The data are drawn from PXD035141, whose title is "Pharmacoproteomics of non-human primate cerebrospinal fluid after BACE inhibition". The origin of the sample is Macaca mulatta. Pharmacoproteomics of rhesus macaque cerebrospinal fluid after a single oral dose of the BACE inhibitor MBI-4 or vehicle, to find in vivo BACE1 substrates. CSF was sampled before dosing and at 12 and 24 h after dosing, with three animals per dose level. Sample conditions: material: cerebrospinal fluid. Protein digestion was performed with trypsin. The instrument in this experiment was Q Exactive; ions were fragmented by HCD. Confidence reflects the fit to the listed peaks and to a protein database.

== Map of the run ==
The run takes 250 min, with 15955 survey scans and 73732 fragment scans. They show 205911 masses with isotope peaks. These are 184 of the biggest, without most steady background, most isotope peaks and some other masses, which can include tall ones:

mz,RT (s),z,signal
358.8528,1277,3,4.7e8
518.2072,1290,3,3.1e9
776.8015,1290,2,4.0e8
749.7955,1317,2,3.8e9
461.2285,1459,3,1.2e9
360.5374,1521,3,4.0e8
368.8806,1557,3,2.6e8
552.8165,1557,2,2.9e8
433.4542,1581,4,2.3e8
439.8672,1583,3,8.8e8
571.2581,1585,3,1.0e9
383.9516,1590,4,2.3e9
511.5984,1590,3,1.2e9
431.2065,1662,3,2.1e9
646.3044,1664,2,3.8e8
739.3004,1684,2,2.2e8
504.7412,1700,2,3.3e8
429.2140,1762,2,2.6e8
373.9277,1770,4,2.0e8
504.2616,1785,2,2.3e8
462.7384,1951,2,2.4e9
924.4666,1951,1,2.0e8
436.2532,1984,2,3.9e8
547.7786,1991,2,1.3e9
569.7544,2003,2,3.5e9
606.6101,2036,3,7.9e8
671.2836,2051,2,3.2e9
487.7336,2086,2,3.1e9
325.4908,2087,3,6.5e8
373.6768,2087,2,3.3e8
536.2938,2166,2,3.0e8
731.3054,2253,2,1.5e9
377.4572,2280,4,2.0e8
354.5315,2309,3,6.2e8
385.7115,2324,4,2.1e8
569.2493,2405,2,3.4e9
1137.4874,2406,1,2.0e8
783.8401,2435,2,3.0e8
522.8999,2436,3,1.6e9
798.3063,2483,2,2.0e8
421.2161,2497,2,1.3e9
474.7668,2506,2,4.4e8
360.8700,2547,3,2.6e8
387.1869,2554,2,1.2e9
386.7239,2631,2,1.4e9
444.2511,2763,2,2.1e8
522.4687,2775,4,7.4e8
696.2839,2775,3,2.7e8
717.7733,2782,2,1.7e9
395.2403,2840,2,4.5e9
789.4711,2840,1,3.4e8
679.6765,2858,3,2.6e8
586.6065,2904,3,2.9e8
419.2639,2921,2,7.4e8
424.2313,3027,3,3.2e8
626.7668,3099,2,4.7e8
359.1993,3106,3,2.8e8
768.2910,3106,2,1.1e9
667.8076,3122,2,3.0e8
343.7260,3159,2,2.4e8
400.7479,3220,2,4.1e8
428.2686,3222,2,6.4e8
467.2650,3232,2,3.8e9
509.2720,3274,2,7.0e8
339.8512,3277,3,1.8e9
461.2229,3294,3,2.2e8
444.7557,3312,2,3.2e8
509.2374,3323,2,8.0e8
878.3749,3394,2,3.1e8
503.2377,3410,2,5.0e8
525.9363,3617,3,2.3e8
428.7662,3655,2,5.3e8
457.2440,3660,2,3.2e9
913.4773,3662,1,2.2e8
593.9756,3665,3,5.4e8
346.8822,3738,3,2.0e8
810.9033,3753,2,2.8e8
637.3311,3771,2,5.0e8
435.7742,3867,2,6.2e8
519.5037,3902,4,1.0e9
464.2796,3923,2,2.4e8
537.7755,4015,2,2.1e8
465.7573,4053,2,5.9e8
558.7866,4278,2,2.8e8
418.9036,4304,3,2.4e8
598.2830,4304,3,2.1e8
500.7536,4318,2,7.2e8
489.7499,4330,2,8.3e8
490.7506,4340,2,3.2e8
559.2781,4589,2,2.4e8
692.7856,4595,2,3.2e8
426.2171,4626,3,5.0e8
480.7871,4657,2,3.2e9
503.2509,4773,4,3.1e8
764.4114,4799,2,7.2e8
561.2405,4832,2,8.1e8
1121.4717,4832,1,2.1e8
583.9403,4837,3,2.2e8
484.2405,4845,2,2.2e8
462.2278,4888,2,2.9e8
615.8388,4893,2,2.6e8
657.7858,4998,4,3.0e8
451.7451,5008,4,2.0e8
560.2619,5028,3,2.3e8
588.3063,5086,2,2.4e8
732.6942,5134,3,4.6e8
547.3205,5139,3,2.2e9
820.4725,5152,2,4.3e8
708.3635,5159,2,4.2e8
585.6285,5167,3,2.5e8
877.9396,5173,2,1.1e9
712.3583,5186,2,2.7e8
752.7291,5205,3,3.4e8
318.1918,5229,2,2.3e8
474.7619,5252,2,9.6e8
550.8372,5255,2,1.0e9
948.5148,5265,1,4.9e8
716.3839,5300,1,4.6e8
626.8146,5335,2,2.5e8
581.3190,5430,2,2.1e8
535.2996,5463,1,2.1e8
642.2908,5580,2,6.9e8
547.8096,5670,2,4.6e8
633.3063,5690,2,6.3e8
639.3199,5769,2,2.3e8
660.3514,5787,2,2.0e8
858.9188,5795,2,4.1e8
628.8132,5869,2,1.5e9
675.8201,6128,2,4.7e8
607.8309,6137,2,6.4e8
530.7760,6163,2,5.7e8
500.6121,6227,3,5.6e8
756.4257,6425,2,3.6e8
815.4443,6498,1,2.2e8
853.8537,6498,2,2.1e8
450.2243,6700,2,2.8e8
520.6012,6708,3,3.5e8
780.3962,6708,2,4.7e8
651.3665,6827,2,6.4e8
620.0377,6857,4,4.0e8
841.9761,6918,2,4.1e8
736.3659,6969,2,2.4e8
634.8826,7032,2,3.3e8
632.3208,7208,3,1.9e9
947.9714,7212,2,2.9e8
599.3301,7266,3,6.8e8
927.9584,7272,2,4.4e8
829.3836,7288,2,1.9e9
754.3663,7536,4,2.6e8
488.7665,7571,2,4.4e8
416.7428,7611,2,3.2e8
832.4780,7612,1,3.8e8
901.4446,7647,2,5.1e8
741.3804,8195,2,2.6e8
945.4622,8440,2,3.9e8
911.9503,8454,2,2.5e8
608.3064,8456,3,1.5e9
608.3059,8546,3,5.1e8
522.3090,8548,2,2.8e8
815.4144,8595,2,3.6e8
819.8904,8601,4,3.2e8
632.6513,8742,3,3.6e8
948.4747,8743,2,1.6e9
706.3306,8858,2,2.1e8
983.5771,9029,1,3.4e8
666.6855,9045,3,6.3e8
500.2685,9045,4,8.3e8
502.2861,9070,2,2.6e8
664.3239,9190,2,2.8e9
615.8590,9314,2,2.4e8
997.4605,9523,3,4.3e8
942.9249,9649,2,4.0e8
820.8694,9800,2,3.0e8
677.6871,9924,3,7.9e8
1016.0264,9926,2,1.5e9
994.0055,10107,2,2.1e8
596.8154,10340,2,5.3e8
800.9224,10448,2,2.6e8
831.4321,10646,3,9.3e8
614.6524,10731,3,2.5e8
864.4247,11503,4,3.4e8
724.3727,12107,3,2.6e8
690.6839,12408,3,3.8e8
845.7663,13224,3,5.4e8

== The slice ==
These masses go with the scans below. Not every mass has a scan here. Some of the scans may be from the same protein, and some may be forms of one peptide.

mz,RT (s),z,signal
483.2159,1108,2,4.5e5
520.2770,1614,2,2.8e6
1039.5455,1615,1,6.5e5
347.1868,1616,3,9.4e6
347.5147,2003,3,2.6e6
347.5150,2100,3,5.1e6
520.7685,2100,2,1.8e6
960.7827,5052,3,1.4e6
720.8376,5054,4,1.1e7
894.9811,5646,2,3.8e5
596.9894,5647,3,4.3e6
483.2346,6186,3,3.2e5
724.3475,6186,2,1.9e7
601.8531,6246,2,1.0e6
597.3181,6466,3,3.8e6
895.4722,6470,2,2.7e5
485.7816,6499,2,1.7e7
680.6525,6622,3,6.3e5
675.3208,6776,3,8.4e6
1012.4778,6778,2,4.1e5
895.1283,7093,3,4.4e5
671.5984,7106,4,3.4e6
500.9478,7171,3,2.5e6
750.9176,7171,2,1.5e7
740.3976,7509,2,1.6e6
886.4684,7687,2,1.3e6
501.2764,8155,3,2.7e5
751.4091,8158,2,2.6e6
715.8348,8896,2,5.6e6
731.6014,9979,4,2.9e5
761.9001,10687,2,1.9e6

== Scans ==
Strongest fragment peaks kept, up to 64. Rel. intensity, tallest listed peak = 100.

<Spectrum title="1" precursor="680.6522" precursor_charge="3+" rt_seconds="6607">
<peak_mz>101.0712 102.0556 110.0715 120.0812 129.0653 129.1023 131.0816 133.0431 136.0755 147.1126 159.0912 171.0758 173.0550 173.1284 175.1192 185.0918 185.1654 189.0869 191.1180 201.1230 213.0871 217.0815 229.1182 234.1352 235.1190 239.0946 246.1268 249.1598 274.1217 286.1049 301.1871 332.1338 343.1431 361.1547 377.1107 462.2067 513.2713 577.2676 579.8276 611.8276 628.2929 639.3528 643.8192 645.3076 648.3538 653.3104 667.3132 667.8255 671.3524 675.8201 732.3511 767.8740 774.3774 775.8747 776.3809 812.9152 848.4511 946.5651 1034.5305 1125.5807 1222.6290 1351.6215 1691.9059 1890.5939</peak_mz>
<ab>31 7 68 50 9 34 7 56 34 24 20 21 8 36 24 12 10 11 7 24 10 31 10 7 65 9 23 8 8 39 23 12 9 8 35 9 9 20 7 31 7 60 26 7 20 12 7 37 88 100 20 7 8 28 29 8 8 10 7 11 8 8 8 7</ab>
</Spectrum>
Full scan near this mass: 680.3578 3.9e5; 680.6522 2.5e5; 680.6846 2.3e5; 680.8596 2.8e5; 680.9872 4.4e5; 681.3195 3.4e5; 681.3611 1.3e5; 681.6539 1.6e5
What each peak is: immonium E = 102.0556, immonium F = 120.0812, y1-H2O = 129.1023, immonium C(cam) = 133.0431, y1 = 147.1126, a2 = 189.0869, b2 = 217.0815, internal C[Carbamidomethyl]LS-H2O = 343.1431, internal C[Carbamidomethyl]LS = 361.1547, b3 = 377.1107, y4-H2O = 462.2067, y5 = 577.2676, y12-CH4SO²⁺ = 643.8192, y12-NH3²⁺ = 667.3132, y12²⁺ = 675.8201, b13²⁺ = 732.3511, y14²⁺ = 775.8747, y14²⁺+i = 776.3809
Top candidate: TDC[Carbamidomethyl]LSLPSFENAKPM[Oxidation]GEK
Probability: 0.90

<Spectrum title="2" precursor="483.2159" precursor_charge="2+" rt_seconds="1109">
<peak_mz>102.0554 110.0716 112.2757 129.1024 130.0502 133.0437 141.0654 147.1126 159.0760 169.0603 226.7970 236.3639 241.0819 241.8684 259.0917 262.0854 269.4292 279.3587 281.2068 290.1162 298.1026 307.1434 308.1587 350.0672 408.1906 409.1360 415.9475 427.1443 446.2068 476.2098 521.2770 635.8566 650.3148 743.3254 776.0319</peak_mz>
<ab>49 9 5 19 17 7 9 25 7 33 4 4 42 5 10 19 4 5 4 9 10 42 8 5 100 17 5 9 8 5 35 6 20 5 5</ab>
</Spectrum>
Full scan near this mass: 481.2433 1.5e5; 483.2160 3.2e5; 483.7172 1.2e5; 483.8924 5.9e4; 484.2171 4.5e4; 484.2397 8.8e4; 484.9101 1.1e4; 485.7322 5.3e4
What each peak is: a1 = 102.0554, y1-H2O = 129.1024, immonium C(cam) = 133.0437, y1 = 147.1126, a2 = 159.0760, b2-H2O = 169.0603, internal EE-H2O = 241.0819, internal EE = 259.0917, internal TC[Carbamidomethyl] = 262.0854, y2-NH3 = 290.1162, b3-H2O = 298.1026, y2 = 307.1434, y3 = 408.1906, b4-H2O = 427.1443, y4 = 521.2770, y5 = 650.3148
Top candidate: EGEEITC[Carbamidomethyl]K
Probability: 0.99

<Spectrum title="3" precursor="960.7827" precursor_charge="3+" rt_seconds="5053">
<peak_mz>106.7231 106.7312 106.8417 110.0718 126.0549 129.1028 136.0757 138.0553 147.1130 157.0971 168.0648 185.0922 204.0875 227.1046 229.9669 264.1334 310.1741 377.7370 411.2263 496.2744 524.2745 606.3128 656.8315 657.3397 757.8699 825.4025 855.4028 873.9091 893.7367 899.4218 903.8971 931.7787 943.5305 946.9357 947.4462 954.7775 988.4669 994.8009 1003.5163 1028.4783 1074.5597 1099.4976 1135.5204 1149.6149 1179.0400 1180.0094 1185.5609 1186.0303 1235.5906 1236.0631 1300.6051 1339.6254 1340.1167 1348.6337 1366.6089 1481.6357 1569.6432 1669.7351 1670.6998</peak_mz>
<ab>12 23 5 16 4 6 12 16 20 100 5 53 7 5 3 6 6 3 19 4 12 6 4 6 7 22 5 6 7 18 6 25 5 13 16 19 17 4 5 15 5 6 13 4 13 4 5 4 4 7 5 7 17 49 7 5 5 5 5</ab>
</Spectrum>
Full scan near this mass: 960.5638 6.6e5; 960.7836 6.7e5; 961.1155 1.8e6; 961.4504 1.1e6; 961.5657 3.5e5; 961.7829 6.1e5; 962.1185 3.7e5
What each peak is: immonium H = 110.0718, y1-H2O = 129.1028, immonium Y = 136.0757, y1 = 147.1130, a2 = 157.0971, b2 = 185.0922, internal PE = 227.1046, b3-H2O = 264.1334, y2 = 310.1741, y3 = 411.2263, a5 = 496.2744, b5 = 524.2745, b12²⁺ = 606.3128, b13²⁺ = 656.8315, b15²⁺ = 757.8699, y7 = 825.4025, b17-H2O²⁺ = 873.9091, y24³⁺ = 899.4218, y15²⁺ = 903.8971, y25³⁺ = 931.7787, b18²⁺ = 946.9357, precursor-H2O³⁺ = 954.7775, y8 = 988.4669, b10 = 1003.5163, b19²⁺ = 1028.4783, b11 = 1074.5597, y9-NH3 = 1099.4976, y20²⁺ = 1135.5204, y21²⁺ = 1179.0400, b22²⁺ = 1186.0303, y22²⁺ = 1235.5906, y24-H2O²⁺ = 1339.6254, y24-NH3²⁺ = 1340.1167, y24²⁺ = 1348.6337, y11 = 1366.6089, y12 = 1481.6357, y14 = 1669.7351
Top candidate: SPPEISHGVVAHTSDSYQYGEEVTYK
Probability: 0.99

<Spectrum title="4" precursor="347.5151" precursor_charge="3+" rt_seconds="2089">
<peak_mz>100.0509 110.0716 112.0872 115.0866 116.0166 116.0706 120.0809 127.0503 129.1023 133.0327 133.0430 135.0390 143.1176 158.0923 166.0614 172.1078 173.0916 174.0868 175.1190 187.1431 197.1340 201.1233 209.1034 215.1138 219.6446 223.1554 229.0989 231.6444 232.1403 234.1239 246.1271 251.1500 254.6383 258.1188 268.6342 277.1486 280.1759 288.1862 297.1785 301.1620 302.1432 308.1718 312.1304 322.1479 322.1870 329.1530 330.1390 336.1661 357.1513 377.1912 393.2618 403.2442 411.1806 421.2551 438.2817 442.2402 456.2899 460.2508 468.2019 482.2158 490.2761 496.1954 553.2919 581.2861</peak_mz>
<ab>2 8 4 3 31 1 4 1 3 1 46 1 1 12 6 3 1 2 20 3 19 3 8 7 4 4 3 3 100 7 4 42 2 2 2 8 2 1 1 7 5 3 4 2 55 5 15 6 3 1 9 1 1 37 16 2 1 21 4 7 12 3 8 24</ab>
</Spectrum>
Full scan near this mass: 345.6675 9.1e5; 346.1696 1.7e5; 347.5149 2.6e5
What each peak is: immonium H = 110.0716, immonium R-NH3 = 112.0872, immonium C(cam) = 133.0430, y1-NH3 = 158.0923, y3²⁺ = 174.0868, y1 = 175.1190, internal HA = 209.1034, y2-NH3 = 215.1138, a2 = 223.1554, y2 = 232.1403, b2 = 251.1500, internal HAV = 308.1718, b3 = 322.1870, y3-NH3 = 330.1390, a4 = 393.2618, b4-H2O = 403.2442, b4 = 421.2551, y4-H2O = 442.2402, y4 = 460.2508, internal HAVC[Carbamidomethyl] = 468.2019, a5 = 553.2919, b5 = 581.2861
Top candidate: LHAVC[Carbamidomethyl]IN[Deamidated]GR
Probability: 0.99

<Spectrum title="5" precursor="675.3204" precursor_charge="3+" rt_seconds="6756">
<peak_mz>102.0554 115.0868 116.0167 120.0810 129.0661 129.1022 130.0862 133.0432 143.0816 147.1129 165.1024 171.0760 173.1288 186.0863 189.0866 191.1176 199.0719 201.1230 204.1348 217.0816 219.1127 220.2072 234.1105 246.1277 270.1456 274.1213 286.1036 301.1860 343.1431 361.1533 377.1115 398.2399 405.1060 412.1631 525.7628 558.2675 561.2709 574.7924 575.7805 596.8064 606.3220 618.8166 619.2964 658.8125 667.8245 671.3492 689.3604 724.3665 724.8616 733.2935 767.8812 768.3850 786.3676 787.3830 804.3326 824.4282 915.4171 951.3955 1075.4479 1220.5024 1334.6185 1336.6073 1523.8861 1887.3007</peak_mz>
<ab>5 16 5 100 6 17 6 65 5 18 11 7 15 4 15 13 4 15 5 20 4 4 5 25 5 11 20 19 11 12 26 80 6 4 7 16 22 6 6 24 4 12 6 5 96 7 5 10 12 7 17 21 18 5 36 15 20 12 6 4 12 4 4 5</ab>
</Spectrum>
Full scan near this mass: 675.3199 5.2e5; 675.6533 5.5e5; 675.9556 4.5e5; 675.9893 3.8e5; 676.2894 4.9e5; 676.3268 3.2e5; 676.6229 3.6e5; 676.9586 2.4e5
Relative to scan 1, the neutral mass is about 16.00 Da lighter. Recurring here: scan 1's b2, b3 and y1. Shifted by that mass, divided by the ion's charge: scan 1's y5 to 561.2709, y12²⁺ to 667.8245, y14²⁺ to 767.8812.
What each peak is: immonium E = 102.0554, immonium F = 120.0810, y1-H2O = 129.1022, y1-NH3 = 130.0862, immonium C(cam) = 133.0432, y1 = 147.1129, a2 = 189.0866, b2-H2O = 199.0719, b2 = 217.0816, internal C[Carbamidomethyl]LS-H2O = 343.1431, internal C[Carbamidomethyl]LS = 361.1533, b3 = 377.1115, y5 = 561.2709, y10²⁺ = 575.7805, y11²⁺ = 619.2964, y12-H2O²⁺ = 658.8125, y12²⁺ = 667.8245, y6-H2O = 671.3492, y6 = 689.3604, y13²⁺ = 724.3665, y13²⁺+i = 724.8616, y14²⁺ = 767.8812, y14²⁺+i = 768.3850, y15²⁺ = 824.4282
Top candidate: TDC[Carbamidomethyl]LSLPSFENAKPMGEK
Probability: 0.99
Looks chimeric with: C[Carbamidomethyl]PPGYTGAFC[Carbamidomethyl]EDLC[Carbamidomethyl]PPGK, charge 3, m/z 675.96; its peaks: y2 = 204.1348, y3 = 301.1860, y4 = 398.2399, b4 = 412.1631, y5 = 558.2675, b7 = 733.2935, b8 = 804.3326, y8 = 915.4171, b9 = 951.3955, y9 = 1075.4479

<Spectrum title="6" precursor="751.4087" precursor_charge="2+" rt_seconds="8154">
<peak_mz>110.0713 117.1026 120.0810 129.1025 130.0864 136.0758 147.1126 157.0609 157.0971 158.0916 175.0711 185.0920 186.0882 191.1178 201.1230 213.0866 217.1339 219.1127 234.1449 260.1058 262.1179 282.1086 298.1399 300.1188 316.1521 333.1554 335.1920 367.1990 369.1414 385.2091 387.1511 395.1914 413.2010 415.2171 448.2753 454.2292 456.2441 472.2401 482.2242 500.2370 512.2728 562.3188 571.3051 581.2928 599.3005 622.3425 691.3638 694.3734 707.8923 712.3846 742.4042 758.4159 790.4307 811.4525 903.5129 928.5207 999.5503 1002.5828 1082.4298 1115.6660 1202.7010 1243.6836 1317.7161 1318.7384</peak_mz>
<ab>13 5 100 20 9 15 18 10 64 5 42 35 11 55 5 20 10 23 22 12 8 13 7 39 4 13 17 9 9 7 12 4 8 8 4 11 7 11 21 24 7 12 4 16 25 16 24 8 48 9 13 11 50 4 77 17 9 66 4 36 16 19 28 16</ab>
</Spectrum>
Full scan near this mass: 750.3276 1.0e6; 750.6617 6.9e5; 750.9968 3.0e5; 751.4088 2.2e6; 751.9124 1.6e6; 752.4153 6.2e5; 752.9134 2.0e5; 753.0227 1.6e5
What each peak is: y1-H2O = 129.1025, y1-NH3 = 130.0864, y1 = 147.1126, a2 = 157.0971, b2 = 185.0920, internal SI = 201.1230, internal PN[Deamidated] = 213.0866, y2 = 234.1449, b3-H2O = 282.1086, internal N[Deamidated]SI-H2O = 298.1399, b3 = 300.1188, internal N[Deamidated]SI = 316.1521, y3 = 335.1920, b4-H2O = 369.1414, b4 = 387.1511, internal PN[Deamidated]SI = 413.2010, internal N[Deamidated]SIV = 415.2171, y4 = 448.2753, internal IVEN = 456.2441, a5 = 472.2401, b5-H2O = 482.2242, b5 = 500.2370, internal PN[Deamidated]SIV = 512.2728, y5 = 562.3188, a6 = 571.3051, b6-H2O = 581.2928, b6 = 599.3005, y6 = 691.3638, b7-H2O = 694.3734, y13²⁺ = 707.8923, b7 = 712.3846, precursor-H2O²⁺ = 742.4042, y7 = 790.4307, b8 = 811.4525, y8 = 903.5129, y9 = 1002.5828, y10 = 1115.6660, y11 = 1202.7010, y12 = 1317.7161
Top candidate: SPN[Deamidated]SIVIVENLTSK
Probability: 0.99

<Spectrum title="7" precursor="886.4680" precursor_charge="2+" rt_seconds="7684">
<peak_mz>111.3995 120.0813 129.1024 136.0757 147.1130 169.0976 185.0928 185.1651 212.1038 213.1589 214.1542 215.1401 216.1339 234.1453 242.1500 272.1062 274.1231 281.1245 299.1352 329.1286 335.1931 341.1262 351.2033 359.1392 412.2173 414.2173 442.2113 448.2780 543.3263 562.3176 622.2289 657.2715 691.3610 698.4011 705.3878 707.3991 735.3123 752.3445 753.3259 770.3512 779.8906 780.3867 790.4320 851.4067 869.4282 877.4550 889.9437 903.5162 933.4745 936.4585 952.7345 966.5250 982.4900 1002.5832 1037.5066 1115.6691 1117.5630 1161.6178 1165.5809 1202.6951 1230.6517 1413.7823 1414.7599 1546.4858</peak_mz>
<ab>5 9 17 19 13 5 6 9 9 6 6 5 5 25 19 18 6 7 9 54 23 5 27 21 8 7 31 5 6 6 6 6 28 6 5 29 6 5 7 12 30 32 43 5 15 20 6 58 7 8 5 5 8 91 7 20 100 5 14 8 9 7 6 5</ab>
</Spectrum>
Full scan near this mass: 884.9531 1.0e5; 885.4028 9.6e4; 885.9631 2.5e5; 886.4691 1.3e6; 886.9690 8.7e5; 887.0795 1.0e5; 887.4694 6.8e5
Compared with scan 6, this peptide measures about 270.12 Da heavier. Recurring here: scan 6's y4, y5, y6, y7, y8, y9, y10 and y11. Moved by the same mass: that scan's b4 to 657.2715 (b6 here), b5 to 770.3512 (b7 here), b6 to 869.4282 (b8 here).
What each peak is: y1-H2O = 129.1024, y1 = 147.1130, internal SP = 185.0928, internal IV-CO = 185.1651, internal PN = 212.1038, internal IV = 213.1589, internal LT = 215.1401, y2-H2O = 216.1339, y2 = 234.1453, b2 = 272.1062, internal SPN-H2O = 281.1245, internal SPN = 299.1352, y3 = 335.1931, b3-H2O = 341.1262, b3 = 359.1392, internal PNSI = 412.2173, y4 = 448.2780, y5 = 562.3176, b6 = 657.2715, y6 = 691.3610, y13-H2O²⁺ = 698.4011, y13²⁺ = 707.3991, b7-H2O = 752.3445, b7-NH3 = 753.3259, b7 = 770.3512, y7 = 790.4320, b8-H2O = 851.4067, b8 = 869.4282, precursor-H2O²⁺ = 877.4550, y8 = 903.5162, y9 = 1002.5832, y10 = 1115.6691, y11 = 1202.6951, y13 = 1413.7823
Top candidate: C[Pyro-carbamidomethyl]KSPNSIVIVENLTSK
Probability: 0.75
Next best: anything else (prob. 0.25)

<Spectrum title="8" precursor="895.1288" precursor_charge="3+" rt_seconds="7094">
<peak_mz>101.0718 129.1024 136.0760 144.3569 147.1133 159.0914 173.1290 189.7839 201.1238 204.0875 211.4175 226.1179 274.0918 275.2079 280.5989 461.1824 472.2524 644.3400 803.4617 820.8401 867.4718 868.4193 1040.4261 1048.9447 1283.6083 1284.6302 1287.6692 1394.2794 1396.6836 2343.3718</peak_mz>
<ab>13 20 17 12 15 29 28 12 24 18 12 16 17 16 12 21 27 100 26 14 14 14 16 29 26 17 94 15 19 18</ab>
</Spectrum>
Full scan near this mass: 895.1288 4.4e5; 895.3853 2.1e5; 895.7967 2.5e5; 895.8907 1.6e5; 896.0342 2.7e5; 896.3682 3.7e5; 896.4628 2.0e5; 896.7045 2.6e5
What each peak is: immonium Q = 101.0718, y1-H2O = 129.1024, y1 = 147.1133, immonium W = 159.0914, a2 = 173.1290, b2 = 201.1238, internal PQ = 226.1179, y2 = 275.2079, y11²⁺ = 644.3400, y7 = 803.4617, b8 = 868.4193, b11 = 1283.6083, y11 = 1287.6692, b12 = 1396.6836
Top candidate: SITC[Carbamidomethyl]IHGVWTQLPQC[Carbamidomethyl]VATDQLKK
Probability: 0.90

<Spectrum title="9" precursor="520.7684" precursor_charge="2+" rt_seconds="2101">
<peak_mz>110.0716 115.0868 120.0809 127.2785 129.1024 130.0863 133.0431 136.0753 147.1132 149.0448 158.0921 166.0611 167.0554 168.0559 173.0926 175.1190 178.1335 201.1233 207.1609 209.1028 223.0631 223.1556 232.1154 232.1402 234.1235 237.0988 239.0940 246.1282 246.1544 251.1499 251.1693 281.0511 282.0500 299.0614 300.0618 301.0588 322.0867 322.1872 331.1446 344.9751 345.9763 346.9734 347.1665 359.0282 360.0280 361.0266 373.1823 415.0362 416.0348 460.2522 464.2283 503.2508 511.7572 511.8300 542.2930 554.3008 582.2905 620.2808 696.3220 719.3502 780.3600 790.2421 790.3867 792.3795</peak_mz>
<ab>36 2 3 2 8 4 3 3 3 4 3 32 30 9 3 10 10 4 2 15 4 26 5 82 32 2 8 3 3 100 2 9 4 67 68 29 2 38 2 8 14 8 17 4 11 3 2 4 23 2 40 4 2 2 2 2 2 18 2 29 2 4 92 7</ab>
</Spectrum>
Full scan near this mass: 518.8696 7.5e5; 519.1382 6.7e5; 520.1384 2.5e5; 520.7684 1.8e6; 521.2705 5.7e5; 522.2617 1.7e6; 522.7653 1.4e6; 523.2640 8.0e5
Same neutral mass as scan 4, in a different charge state and at about the same time. Recurring here: that scan's b2, b3, y1, y2 and y4.
What each peak is: immonium H = 110.0716, immonium C(cam) = 133.0431, y1-NH3 = 158.0921, y1 = 175.1190, internal HA = 209.1028, a2 = 223.1556, y2 = 232.1402, b2 = 251.1499, b3 = 322.1872, internal AVC[Carbamidomethyl] = 331.1446, y3 = 347.1665, y4 = 460.2522, y8²⁺ = 464.2283, y5 = 620.2808, y6 = 719.3502, y7 = 790.3867
Top candidate: LHAVC[Carbamidomethyl]IN[Deamidated]GR
Probability: 0.99

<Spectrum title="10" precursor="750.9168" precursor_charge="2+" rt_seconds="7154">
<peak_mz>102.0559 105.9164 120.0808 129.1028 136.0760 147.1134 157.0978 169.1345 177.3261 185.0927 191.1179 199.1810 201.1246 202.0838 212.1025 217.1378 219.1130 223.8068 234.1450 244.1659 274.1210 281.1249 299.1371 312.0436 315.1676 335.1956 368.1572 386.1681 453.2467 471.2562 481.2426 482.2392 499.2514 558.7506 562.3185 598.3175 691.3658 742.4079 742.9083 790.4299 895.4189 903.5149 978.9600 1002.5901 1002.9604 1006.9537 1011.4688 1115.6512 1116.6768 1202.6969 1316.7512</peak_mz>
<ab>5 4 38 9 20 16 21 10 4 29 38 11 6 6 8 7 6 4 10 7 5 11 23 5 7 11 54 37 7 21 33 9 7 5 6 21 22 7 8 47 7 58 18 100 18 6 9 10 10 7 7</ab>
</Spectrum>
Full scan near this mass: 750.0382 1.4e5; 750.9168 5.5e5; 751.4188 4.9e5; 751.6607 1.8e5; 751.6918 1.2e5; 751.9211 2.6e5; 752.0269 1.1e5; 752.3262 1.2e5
Relative to scan 6, this peptide measures about 0.98 Da lighter. Recurring here: scan 6's y3, y5, y6, y7, y8, y9, y10 and y11. Shifted by that mass: scan 6's b3 to 299.1371, b4 to 386.1681, b5 to 499.2514, b6 to 598.3175, y12 to 1316.7512.
What each peak is: immonium E = 102.0559, y1-H2O = 129.1028, y1 = 147.1134, a2 = 157.0978, b2 = 185.0927, internal SI = 201.1246, internal NS = 202.0838, internal PN = 212.1025, y2 = 234.1450, b3-H2O = 281.1249, b3 = 299.1371, internal NSI = 315.1676, y3 = 335.1956, b4-H2O = 368.1572, b4 = 386.1681, a5 = 471.2562, b5-H2O = 481.2426, b5 = 499.2514, y5 = 562.3185, b6 = 598.3175, y6 = 691.3658, precursor-NH3²⁺ = 742.4079, precursor-NH3²⁺+i = 742.9083, y7 = 790.4299, y8 = 903.5149, y9 = 1002.5901, y10 = 1115.6512, y11 = 1202.6969, y12 = 1316.7512
Top candidate: SPNSIVIVENLTSK
Probability: 0.99

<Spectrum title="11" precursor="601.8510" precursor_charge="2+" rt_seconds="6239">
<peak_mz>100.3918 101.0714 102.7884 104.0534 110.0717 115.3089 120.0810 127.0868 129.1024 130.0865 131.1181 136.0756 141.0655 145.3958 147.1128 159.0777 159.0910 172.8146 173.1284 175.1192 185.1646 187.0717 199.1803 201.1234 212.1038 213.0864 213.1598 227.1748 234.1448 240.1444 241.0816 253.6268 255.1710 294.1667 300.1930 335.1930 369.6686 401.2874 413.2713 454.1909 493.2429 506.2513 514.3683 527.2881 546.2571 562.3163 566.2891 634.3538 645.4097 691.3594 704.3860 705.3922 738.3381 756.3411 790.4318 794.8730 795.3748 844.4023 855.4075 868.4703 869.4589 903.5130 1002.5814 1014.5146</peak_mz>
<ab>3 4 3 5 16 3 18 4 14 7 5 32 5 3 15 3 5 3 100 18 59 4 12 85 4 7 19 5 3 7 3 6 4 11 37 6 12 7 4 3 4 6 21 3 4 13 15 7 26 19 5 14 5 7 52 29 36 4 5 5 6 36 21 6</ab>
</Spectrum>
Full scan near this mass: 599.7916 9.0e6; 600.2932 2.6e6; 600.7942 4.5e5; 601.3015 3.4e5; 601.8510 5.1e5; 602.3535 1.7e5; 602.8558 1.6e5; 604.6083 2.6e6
Against scan 10, the neutral mass is about 298.13 Da lighter. The peaks in common include scan 10's y1, y2, y3, y5, y6, y7, y8 and y9. Moved by the same mass: scan 10's b5 to 201.1234 (b2 here), b6 to 300.1930 (b3 here).
What each peak is: y1-H2O = 129.1024, y1-NH3 = 130.0865, y1 = 147.1128, a2 = 173.1284, internal IV-CO = 185.1646, b2 = 201.1234, internal IV = 213.1598, y2 = 234.1448, b3 = 300.1930, y3 = 335.1930, b4 = 413.2713, y5 = 562.3163, y6 = 691.3594, y7 = 790.4318, y8 = 903.5130, y9 = 1002.5814
Top candidate: SIVIVENLTSK
Probability: 0.99

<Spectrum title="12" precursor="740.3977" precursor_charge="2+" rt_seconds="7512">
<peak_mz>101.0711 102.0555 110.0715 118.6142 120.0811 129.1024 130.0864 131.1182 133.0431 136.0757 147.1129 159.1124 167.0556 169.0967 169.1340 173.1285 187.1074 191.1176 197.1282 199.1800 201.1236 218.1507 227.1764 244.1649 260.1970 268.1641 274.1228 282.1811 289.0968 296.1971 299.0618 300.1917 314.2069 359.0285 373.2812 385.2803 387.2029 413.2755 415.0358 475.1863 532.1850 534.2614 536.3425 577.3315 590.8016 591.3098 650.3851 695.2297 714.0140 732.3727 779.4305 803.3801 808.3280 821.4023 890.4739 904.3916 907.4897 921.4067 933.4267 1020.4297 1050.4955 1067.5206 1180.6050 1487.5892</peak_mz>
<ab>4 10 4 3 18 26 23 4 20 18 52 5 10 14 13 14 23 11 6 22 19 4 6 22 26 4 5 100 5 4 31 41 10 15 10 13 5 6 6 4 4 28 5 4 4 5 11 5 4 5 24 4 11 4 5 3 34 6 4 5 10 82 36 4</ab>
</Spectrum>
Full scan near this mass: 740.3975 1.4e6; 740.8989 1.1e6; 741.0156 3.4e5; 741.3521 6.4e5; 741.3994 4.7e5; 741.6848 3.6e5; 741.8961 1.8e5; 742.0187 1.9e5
What each peak is: immonium Q = 101.0711, immonium E = 102.0555, y1-H2O = 129.1024, y1-NH3 = 130.0864, immonium C(cam) = 133.0431, immonium Y = 136.0757, y1 = 147.1129, a2 = 159.1124, b2-H2O = 169.0967, internal SL-CO = 173.1285, b2 = 187.1074, internal LL-CO = 199.1800, internal SL = 201.1236, internal LL = 227.1764, y2 = 260.1970, internal LC[Carbamidomethyl] = 274.1228, b3-H2O = 282.1811, internal C[Carbamidomethyl]Q = 289.0968, internal SLL-H2O = 296.1971, b3 = 300.1917, internal SLL = 314.2069, y3 = 373.2812, a4 = 385.2803, internal LLC[Carbamidomethyl] = 387.2029, b4 = 413.2755, internal C[Carbamidomethyl]QEN = 532.1850, y8²⁺ = 534.2614, y4 = 536.3425, y9²⁺ = 590.8016, y5 = 650.3851, y6 = 779.4305, y7 = 907.4897, y8-NH3 = 1050.4955, y8 = 1067.5206, y9 = 1180.6050
Top candidate: VSLLC[Carbamidomethyl]QENYLIK
Probability: 0.99

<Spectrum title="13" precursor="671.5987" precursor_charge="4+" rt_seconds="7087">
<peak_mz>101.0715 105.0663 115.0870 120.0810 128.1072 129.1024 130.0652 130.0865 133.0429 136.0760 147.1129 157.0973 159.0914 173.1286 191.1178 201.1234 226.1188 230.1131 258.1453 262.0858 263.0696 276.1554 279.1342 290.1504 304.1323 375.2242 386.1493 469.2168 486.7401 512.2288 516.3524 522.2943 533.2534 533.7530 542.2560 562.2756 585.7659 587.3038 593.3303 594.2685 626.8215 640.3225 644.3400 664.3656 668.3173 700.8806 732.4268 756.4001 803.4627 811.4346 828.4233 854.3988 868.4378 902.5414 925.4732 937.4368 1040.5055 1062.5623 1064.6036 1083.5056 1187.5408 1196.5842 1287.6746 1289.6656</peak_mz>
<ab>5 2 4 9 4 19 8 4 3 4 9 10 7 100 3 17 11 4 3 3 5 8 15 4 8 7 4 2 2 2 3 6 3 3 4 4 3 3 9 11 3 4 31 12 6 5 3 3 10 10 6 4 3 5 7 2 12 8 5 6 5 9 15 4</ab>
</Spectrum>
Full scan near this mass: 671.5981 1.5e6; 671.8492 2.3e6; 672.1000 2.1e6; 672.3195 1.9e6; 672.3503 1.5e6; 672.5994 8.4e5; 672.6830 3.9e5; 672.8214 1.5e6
Same neutral mass as scan 8, in a different charge state and at about the same time. Shared peaks include scan 8's b2, b8, y1, y7, y11 and y11²⁺.
What each peak is: immonium Q = 101.0715, y1-H2O = 129.1024, y1-NH3 = 130.0865, immonium C(cam) = 133.0429, y1 = 147.1129, immonium W = 159.0914, a2 = 173.1286, b2 = 201.1234, internal PQ = 226.1188, internal TQ = 230.1131, internal TC[Carbamidomethyl] = 262.0858, internal PQC[Carbamidomethyl] = 386.1493, internal TC[Carbamidomethyl]IH = 512.2288, y4 = 516.3524, y10-NH3²⁺ = 587.3038, y11²⁺ = 644.3400, y12²⁺ = 700.8806, y6 = 732.4268, y13-NH3²⁺ = 756.4001, y7 = 803.4627, y21³⁺ = 828.4233, b8 = 868.4378, y9 = 1062.5623, b21-NH3²⁺ = 1196.5842, y11 = 1287.6746, y22-H2O²⁺ = 1289.6656
Top candidate: SITC[Carbamidomethyl]IHGVWTQLPQC[Carbamidomethyl]VATDQLKK
Probability: 0.90
Looks chimeric with: GVM[Oxidation]DNFAAFVEK, charge 2, m/z 672.32; its peaks: b2 = 157.0973, y2 = 276.1554, b3 = 304.1323, y3 = 375.2242, y4 = 522.2943, y5 = 593.3303, y6 = 664.3656, y7 = 811.4346, y8 = 925.4732, y9 = 1040.5055, y10 = 1187.5408

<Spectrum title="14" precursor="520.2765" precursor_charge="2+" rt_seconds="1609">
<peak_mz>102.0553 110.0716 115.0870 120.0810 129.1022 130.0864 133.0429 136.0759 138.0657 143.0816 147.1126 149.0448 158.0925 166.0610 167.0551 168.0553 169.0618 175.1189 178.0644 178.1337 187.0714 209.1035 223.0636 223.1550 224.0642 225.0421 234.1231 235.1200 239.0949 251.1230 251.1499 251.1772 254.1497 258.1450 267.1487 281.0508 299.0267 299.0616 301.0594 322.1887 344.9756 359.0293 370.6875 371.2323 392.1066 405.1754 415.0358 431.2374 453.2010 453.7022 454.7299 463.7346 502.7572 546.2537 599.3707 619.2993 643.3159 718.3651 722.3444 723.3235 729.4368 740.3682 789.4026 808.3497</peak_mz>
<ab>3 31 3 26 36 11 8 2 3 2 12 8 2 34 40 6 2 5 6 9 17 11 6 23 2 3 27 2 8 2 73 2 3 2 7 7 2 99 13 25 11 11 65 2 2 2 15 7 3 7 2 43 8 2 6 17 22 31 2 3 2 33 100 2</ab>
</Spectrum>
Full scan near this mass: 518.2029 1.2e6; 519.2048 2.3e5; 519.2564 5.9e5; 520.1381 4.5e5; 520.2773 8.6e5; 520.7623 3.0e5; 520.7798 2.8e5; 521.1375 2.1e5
Compared with scan 9, the neutral mass is about 0.98 Da lighter. The peaks in common include scan 9's b2, b3 and y1. Shifted by that mass, divided by the ion's charge: scan 9's y5 to 619.2993, y6 to 718.3651, y7 to 789.4026, y8²⁺ to 463.7346.
What each peak is: immonium H = 110.0716, immonium C(cam) = 133.0429, y1-NH3 = 158.0925, y1 = 175.1189, a2 = 223.1550, b2 = 251.1499, b3 = 322.1887, y8²⁺ = 463.7346, y5 = 619.2993, y6 = 718.3651, y7 = 789.4026
Top candidate: LHAVC[Carbamidomethyl]INGR
Probability: 0.99

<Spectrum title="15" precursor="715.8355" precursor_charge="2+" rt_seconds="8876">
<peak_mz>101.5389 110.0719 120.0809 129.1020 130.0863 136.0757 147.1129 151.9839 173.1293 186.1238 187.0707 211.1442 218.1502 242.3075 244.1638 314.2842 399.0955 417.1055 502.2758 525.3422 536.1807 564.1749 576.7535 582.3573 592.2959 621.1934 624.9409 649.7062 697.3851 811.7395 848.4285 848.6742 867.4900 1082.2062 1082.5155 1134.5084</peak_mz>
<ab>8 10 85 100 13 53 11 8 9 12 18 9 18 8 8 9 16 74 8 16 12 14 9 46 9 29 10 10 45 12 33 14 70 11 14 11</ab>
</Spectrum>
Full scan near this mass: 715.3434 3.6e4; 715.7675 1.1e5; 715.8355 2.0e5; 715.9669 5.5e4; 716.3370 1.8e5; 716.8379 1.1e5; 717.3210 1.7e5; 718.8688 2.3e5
What each peak is: immonium F = 120.0809, y1-H2O = 129.1020, y1-NH3 = 130.0863, y1 = 147.1129, internal EG = 187.0707, internal PI = 211.1442, y2 = 218.1502, b4-H2O = 399.0955, b4 = 417.1055, y5 = 525.3422, a5 = 536.1807, b5 = 564.1749, y6 = 582.3573, y12-NH3²⁺ = 592.2959, b6 = 621.1934, y7 = 697.3851, y9 = 867.4900
Top candidate: C[Pyro-carbamidomethyl]SEGFGIDGPPIAK
Probability: 0.70
Next best: anything else (prob. 0.30)

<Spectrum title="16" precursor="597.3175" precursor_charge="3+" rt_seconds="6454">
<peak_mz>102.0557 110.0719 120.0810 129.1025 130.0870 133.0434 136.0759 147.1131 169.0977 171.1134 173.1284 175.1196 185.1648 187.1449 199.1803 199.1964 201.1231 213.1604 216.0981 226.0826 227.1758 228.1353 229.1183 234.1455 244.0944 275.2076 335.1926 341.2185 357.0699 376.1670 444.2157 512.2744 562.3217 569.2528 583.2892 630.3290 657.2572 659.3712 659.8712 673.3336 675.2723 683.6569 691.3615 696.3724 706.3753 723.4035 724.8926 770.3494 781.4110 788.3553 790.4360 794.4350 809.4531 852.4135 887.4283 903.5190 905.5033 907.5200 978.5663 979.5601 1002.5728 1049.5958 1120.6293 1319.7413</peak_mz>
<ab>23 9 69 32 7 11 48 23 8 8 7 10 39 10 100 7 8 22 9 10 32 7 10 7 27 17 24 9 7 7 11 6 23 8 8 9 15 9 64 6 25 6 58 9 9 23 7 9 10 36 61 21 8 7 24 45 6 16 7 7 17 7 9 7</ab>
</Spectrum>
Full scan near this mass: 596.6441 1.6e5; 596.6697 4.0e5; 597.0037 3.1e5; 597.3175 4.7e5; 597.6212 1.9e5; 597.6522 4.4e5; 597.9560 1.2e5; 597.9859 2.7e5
Compared with scan 6, this peptide measures about 288.13 Da heavier. The peaks in common include scan 6's y1, y2, y3, y5, y6, y7, y8 and y9. Moved by the same mass: that scan's b4 to 675.2723 (b6 here), b5 to 788.3553 (b7 here), b6 to 887.4283 (b8 here).
What each peak is: immonium E = 102.0557, y1-H2O = 129.1025, y1-NH3 = 130.0870, a1 = 133.0434, y1 = 147.1131, y2 = 234.1455, y3 = 335.1926, b3 = 376.1670, b8²⁺ = 444.2157, internal PN[Deamidated]SIV = 512.2744, y5 = 562.3217, b6-H2O = 657.2572, y12²⁺ = 659.3712, b6 = 675.2723, y6 = 691.3615, b7-H2O = 770.3494, b7 = 788.3553, y7 = 790.4360, b8 = 887.4283, y8 = 903.5190, y9 = 1002.5728
Top candidate: C[Carbamidomethyl]KSPN[Deamidated]SIVIVENLTSK
Probability: 0.95

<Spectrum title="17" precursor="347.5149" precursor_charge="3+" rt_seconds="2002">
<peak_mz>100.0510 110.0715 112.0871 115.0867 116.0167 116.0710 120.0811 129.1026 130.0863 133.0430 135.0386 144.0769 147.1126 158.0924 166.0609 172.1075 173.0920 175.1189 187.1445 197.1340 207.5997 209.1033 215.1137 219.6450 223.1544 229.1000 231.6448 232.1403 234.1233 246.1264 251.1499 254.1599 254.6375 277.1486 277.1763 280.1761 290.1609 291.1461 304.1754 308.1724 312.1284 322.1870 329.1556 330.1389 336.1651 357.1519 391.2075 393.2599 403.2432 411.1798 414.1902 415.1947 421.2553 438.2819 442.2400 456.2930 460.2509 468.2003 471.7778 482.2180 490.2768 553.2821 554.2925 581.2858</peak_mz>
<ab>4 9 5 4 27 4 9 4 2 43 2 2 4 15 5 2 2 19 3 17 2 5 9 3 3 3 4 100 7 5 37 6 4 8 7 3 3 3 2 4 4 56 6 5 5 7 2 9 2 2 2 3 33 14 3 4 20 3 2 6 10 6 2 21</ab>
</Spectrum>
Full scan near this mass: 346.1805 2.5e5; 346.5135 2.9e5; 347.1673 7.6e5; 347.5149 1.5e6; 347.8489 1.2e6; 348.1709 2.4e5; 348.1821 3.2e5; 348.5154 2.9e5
The same precursor as scan 4. Shared peaks include that scan's b2, b3, b4, b5, y1, y2 and y4.
What each peak is: immonium H = 110.0715, immonium R-NH3 = 112.0871, immonium C(cam) = 133.0430, y1-NH3 = 158.0924, y1 = 175.1189, internal HA = 209.1033, y2-NH3 = 215.1137, a2 = 223.1544, y2 = 232.1403, b2 = 251.1499, b5²⁺ = 291.1461, b3-H2O = 304.1754, internal HAV = 308.1724, b3 = 322.1870, y3-H2O = 329.1556, y3-NH3 = 330.1389, a4 = 393.2599, b4-H2O = 403.2432, b4 = 421.2553, y4-H2O = 442.2400, y4 = 460.2509, internal HAVC[Carbamidomethyl] = 468.2003, b5 = 581.2858
Top candidate: LHAVC[Carbamidomethyl]IN[Deamidated]GR
Probability: 0.99

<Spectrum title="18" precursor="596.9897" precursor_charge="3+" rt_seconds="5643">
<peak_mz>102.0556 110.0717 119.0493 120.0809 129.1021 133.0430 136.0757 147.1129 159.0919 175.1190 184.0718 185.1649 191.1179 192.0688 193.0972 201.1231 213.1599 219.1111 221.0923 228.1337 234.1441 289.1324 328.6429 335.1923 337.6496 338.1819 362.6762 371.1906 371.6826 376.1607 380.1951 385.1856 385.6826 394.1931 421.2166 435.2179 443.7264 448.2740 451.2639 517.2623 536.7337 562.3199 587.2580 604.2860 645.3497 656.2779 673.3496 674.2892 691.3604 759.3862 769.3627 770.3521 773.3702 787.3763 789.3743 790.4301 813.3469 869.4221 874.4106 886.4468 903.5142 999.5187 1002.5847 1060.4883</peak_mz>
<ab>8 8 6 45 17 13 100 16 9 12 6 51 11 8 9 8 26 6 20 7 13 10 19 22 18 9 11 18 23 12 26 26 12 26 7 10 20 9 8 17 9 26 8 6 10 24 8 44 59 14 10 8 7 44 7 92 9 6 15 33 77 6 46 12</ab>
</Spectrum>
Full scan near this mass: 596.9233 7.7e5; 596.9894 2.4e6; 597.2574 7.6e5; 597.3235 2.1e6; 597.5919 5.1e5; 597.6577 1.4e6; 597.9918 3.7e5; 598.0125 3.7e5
Compared with scan 16, this peptide measures about 0.98 Da lighter. Recurring here: scan 16's y1, y2, y3, y5, y6, y7, y8 and y9. Moved by the same mass, divided by the ion's charge: that scan's b6 to 674.2892, b7 to 787.3763, b8 to 886.4468, b8²⁺ to 443.7264.
What each peak is: immonium E = 102.0556, y1-H2O = 129.1021, a1 = 133.0430, y1 = 147.1129, y3-H2O²⁺ = 159.0919, internal IV-CO = 185.1649, internal SI = 201.1231, internal IV = 213.1599, internal NL = 228.1337, y2 = 234.1441, b2 = 289.1324, b6-H2O²⁺ = 328.6429, y3 = 335.1923, b6²⁺ = 337.6496, b3 = 376.1607, b7-H2O²⁺ = 385.1856, b7-NH3²⁺ = 385.6826, b7²⁺ = 394.1931, b8-NH3²⁺ = 435.2179, b8²⁺ = 443.7264, y4 = 448.2740, y5 = 562.3199, b5 = 587.2580, b6-H2O = 656.2779, y6-H2O = 673.3496, b6 = 674.2892, y6 = 691.3604, a7 = 759.3862, b7-H2O = 769.3627, b7-NH3 = 770.3521, b7 = 787.3763, y7 = 790.4301, b8-NH3 = 869.4221, b8 = 886.4468, y8 = 903.5142, b9 = 999.5187, y9 = 1002.5847
Top candidate: C[Carbamidomethyl]KSPNSIVIVENLTSK
Probability: 0.99

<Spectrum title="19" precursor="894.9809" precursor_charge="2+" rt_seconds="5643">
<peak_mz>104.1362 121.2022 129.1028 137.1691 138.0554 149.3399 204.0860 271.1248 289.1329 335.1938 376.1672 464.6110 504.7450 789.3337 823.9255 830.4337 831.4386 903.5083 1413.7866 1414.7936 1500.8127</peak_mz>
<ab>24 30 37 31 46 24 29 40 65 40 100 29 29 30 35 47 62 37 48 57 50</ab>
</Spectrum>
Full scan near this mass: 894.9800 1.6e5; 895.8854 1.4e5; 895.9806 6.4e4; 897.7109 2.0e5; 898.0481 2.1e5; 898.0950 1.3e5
The same neutral mass as scan 18, in a different charge state and at about the same time. Shared peaks include that scan's b2, b3, y3 and y8.
What each peak is: y1-H2O = 129.1028, b2-H2O = 271.1248, b2 = 289.1329, y3 = 335.1938, b3 = 376.1672, y8 = 903.5083, y13 = 1413.7866, y13+i = 1414.7936, y14 = 1500.8127
Top candidate: C[Carbamidomethyl]KSPNSIVIVENLTSK
Probability: 0.90

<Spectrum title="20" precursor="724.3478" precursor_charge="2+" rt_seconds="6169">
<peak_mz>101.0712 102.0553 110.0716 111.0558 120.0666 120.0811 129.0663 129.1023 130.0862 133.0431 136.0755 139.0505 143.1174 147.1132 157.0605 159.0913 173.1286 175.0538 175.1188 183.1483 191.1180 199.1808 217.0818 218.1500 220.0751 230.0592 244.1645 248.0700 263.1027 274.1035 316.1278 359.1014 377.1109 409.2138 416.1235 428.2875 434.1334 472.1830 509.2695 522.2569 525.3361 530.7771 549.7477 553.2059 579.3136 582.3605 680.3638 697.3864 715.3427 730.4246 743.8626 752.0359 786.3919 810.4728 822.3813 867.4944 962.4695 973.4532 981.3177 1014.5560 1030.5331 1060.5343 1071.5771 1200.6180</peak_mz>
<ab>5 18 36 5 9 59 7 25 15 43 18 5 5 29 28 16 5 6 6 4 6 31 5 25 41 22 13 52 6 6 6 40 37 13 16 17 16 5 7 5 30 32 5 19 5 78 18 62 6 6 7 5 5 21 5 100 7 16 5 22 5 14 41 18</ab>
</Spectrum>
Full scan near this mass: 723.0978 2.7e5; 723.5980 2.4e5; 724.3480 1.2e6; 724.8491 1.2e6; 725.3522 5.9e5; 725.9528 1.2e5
What each peak is: immonium E = 102.0553, immonium F = 120.0811, y1-H2O = 129.1023, y1-NH3 = 130.0862, a1 = 133.0431, y1 = 147.1132, internal SE = 217.0818, y2 = 218.1500, a2 = 220.0751, b2-H2O = 230.0592, b2 = 248.0700, internal SEG = 274.1035, b3-H2O = 359.1014, b3 = 377.1109, b4-H2O = 416.1235, y4 = 428.2875, b4 = 434.1334, y5 = 525.3361, y6 = 582.3605, y7-NH3 = 680.3638, y7 = 697.3864, precursor-H2O²⁺ = 715.3427, y8 = 810.4728, y9 = 867.4944, y10 = 1014.5560, y11 = 1071.5771, y12 = 1200.6180
Top candidate: C[Carbamidomethyl]SEGFGIDGPPIAK
Probability: 0.99

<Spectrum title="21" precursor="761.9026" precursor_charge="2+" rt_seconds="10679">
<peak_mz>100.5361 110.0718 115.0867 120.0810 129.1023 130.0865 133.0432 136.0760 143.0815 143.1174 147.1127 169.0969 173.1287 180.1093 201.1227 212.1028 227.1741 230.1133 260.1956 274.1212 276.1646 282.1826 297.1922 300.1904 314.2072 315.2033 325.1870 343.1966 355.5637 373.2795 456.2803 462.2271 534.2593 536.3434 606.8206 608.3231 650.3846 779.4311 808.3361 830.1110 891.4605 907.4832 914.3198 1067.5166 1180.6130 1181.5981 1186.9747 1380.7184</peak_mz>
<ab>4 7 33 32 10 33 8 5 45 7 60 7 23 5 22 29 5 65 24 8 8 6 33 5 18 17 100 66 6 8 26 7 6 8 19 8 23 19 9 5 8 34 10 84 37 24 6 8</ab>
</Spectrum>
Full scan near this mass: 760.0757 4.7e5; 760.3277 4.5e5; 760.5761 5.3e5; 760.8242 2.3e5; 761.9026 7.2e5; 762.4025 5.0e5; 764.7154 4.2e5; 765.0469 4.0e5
Against scan 12, this peptide measures about 43.01 Da heavier. Shared peaks include that scan's y3, y4, y5, y6, y7, y8, y8²⁺ and y9. Moved by the same mass: that scan's b2 to 230.1133, b3 to 343.1966, b4 to 456.2803.
What each peak is: a1 = 115.0867, y1-H2O = 129.1023, y1-NH3 = 130.0865, immonium C(cam) = 133.0432, immonium Y = 136.0760, b1 = 143.0815, y1 = 147.1127, internal SL-CO = 173.1287, internal SL = 201.1227, b2-H2O = 212.1028, internal LL = 227.1741, b2 = 230.1133, y2 = 260.1956, internal LC[Carbamidomethyl] = 274.1212, internal SLL = 314.2072, a3 = 315.2033, b3-H2O = 325.1870, b3 = 343.1966, y3 = 373.2795, b4 = 456.2803, y8²⁺ = 534.2593, y4 = 536.3434, y5 = 650.3846, y6 = 779.4311, y7 = 907.4832, y8 = 1067.5166, y9 = 1180.6130, y11 = 1380.7184
Top candidate: [Carbamyl]-VSLLC[Carbamidomethyl]QENYLIK
Probability: 0.90

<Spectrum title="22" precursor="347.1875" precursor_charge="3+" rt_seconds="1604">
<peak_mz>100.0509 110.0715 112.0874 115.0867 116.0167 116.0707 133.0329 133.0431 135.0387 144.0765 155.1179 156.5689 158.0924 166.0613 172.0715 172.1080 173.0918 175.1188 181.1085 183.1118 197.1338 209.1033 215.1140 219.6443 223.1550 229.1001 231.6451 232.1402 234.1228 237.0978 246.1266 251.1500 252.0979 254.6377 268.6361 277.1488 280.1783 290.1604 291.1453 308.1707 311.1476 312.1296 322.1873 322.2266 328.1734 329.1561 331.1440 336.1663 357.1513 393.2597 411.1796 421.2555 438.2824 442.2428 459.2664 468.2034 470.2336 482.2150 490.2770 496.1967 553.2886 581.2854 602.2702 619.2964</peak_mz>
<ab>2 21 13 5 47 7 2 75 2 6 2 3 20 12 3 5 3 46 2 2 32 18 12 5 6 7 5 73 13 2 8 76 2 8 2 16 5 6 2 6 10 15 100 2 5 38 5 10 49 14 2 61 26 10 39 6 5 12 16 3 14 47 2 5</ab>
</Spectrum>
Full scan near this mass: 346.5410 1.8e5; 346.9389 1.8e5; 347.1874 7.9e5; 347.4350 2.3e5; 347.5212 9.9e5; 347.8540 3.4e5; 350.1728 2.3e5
The same neutral mass as scan 14, in a different charge state and at about the same time. Recurring here: that scan's b2, b3, y1 and y5.
What each peak is: immonium H = 110.0715, immonium R-NH3 = 112.0874, immonium C(cam) = 133.0431, internal NG-CO = 144.0765, y1-NH3 = 158.0924, internal NG = 172.0715, y1 = 175.1188, internal HA-CO = 181.1085, internal HA = 209.1033, y2-NH3 = 215.1140, a2 = 223.1550, y2 = 232.1402, b2 = 251.1500, b5²⁺ = 291.1453, internal HAV = 308.1707, b3 = 322.1873, y3-H2O = 328.1734, y3-NH3 = 329.1561, internal AVC[Carbamidomethyl] = 331.1440, a4 = 393.2597, b4 = 421.2555, y4-NH3 = 442.2428, y4 = 459.2664, internal HAVC[Carbamidomethyl] = 468.2034, a5 = 553.2886, b5 = 581.2854, y5-NH3 = 602.2702, y5 = 619.2964
Top candidate: LHAVC[Carbamidomethyl]INGR
Probability: 0.99

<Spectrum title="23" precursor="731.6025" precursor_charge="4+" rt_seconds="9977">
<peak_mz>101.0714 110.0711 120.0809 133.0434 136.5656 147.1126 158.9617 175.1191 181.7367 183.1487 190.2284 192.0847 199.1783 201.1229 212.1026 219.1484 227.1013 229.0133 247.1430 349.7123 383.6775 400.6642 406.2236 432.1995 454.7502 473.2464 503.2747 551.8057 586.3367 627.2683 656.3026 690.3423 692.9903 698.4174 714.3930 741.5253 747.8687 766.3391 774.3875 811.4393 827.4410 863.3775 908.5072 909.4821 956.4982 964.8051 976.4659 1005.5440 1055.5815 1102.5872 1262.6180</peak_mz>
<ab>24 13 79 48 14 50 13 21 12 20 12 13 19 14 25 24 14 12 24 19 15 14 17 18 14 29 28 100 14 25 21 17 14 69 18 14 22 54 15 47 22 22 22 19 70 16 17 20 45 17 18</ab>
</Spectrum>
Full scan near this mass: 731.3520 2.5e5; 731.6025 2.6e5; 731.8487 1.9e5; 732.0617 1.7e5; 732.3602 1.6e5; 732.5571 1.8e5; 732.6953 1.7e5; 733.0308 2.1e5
What each peak is: immonium Q = 101.0714, immonium C(cam) = 133.0434, y1 = 175.1191, y7²⁺ = 406.2236, y8²⁺ = 454.7502, y4 = 473.2464, y9²⁺ = 503.2747, y10²⁺ = 551.8057, y5 = 586.3367, b5 = 627.2683, y6 = 714.3930, y7 = 811.4393, y8 = 908.5072, y9 = 1005.5440, y10 = 1102.5872, y11 = 1262.6180
Top candidate: WDPEVTC[Carbamidomethyl]SMAQIQLC[Carbamidomethyl]PPPPQIPNSR selected as M+2
Probability: 0.90

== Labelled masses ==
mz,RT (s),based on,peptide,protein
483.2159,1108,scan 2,EGEEITC[Carbamidomethyl]K,CFH
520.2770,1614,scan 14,LHAVC[Carbamidomethyl]INGR,CFH
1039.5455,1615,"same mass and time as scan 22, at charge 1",LHAVC[Carbamidomethyl]INGR,CFH
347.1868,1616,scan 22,LHAVC[Carbamidomethyl]INGR,CFH
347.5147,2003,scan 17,LHAVC[Carbamidomethyl]IN[Deamidated]GR,CFH
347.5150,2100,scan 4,LHAVC[Carbamidomethyl]IN[Deamidated]GR,CFH
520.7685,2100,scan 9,LHAVC[Carbamidomethyl]IN[Deamidated]GR,CFH
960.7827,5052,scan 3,SPPEISHGVVAHTSDSYQYGEEVTYK,CFH
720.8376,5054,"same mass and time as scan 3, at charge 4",SPPEISHGVVAHTSDSYQYGEEVTYK,CFH
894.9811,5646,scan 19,C[Carbamidomethyl]KSPNSIVIVENLTSK,CFH
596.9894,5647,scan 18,C[Carbamidomethyl]KSPNSIVIVENLTSK,CFH
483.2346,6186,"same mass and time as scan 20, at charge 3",C[Carbamidomethyl]SEGFGIDGPPIAK,CFH
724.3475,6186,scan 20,C[Carbamidomethyl]SEGFGIDGPPIAK,CFH
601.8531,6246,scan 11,SIVIVENLTSK,CFH
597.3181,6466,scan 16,C[Carbamidomethyl]KSPN[Deamidated]SIVIVENLTSK,CFH
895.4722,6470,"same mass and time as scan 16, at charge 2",C[Carbamidomethyl]KSPN[Deamidated]SIVIVENLTSK,CFH
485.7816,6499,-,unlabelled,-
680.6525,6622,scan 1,TDC[Carbamidomethyl]LSLPSFENAKPM[Oxidation]GEK,CFH
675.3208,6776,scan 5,TDC[Carbamidomethyl]LSLPSFENAKPMGEK,CFH
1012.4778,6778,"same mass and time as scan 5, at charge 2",TDC[Carbamidomethyl]LSLPSFENAKPMGEK,CFH
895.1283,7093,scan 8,SITC[Carbamidomethyl]IHGVWTQLPQC[Carbamidomethyl]VATDQLKK,CFH
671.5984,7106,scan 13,SITC[Carbamidomethyl]IHGVWTQLPQC[Carbamidomethyl]VATDQLKK,CFH
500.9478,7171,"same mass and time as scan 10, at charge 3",SPNSIVIVENLTSK,CFH
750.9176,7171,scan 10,SPNSIVIVENLTSK,CFH
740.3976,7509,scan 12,VSLLC[Carbamidomethyl]QENYLIK,CFH
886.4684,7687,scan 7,C[Pyro-carbamidomethyl]KSPNSIVIVENLTSK (uncertain),"CFH, if the peptide is right"
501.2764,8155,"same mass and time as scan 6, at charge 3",SPN[Deamidated]SIVIVENLTSK,CFH
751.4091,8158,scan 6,SPN[Deamidated]SIVIVENLTSK,CFH
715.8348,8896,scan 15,C[Pyro-carbamidomethyl]SEGFGIDGPPIAK (uncertain),"CFH, if the peptide is right"
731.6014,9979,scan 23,WDPEVTC[Carbamidomethyl]SMAQIQLC[Carbamidomethyl]PPPPQIPNSR selected as M+2,CFH
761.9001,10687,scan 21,[Carbamyl]-VSLLC[Carbamidomethyl]QENYLIK,CFH

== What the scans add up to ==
- Scans 1, 2, 3, 4, 5, 6, 8, 9, 10, 11, 12, 13, 14, 16, 17, 18, 19, 20, 21, 22 and 23: 11 peptides of Complement factor H (CFH, H9H3P6). These scans cover residues 730-768, 788-821, 835-854, 933-972 and 987-1004 of its 1235 residues. Scans 7 and 15 may belong here too.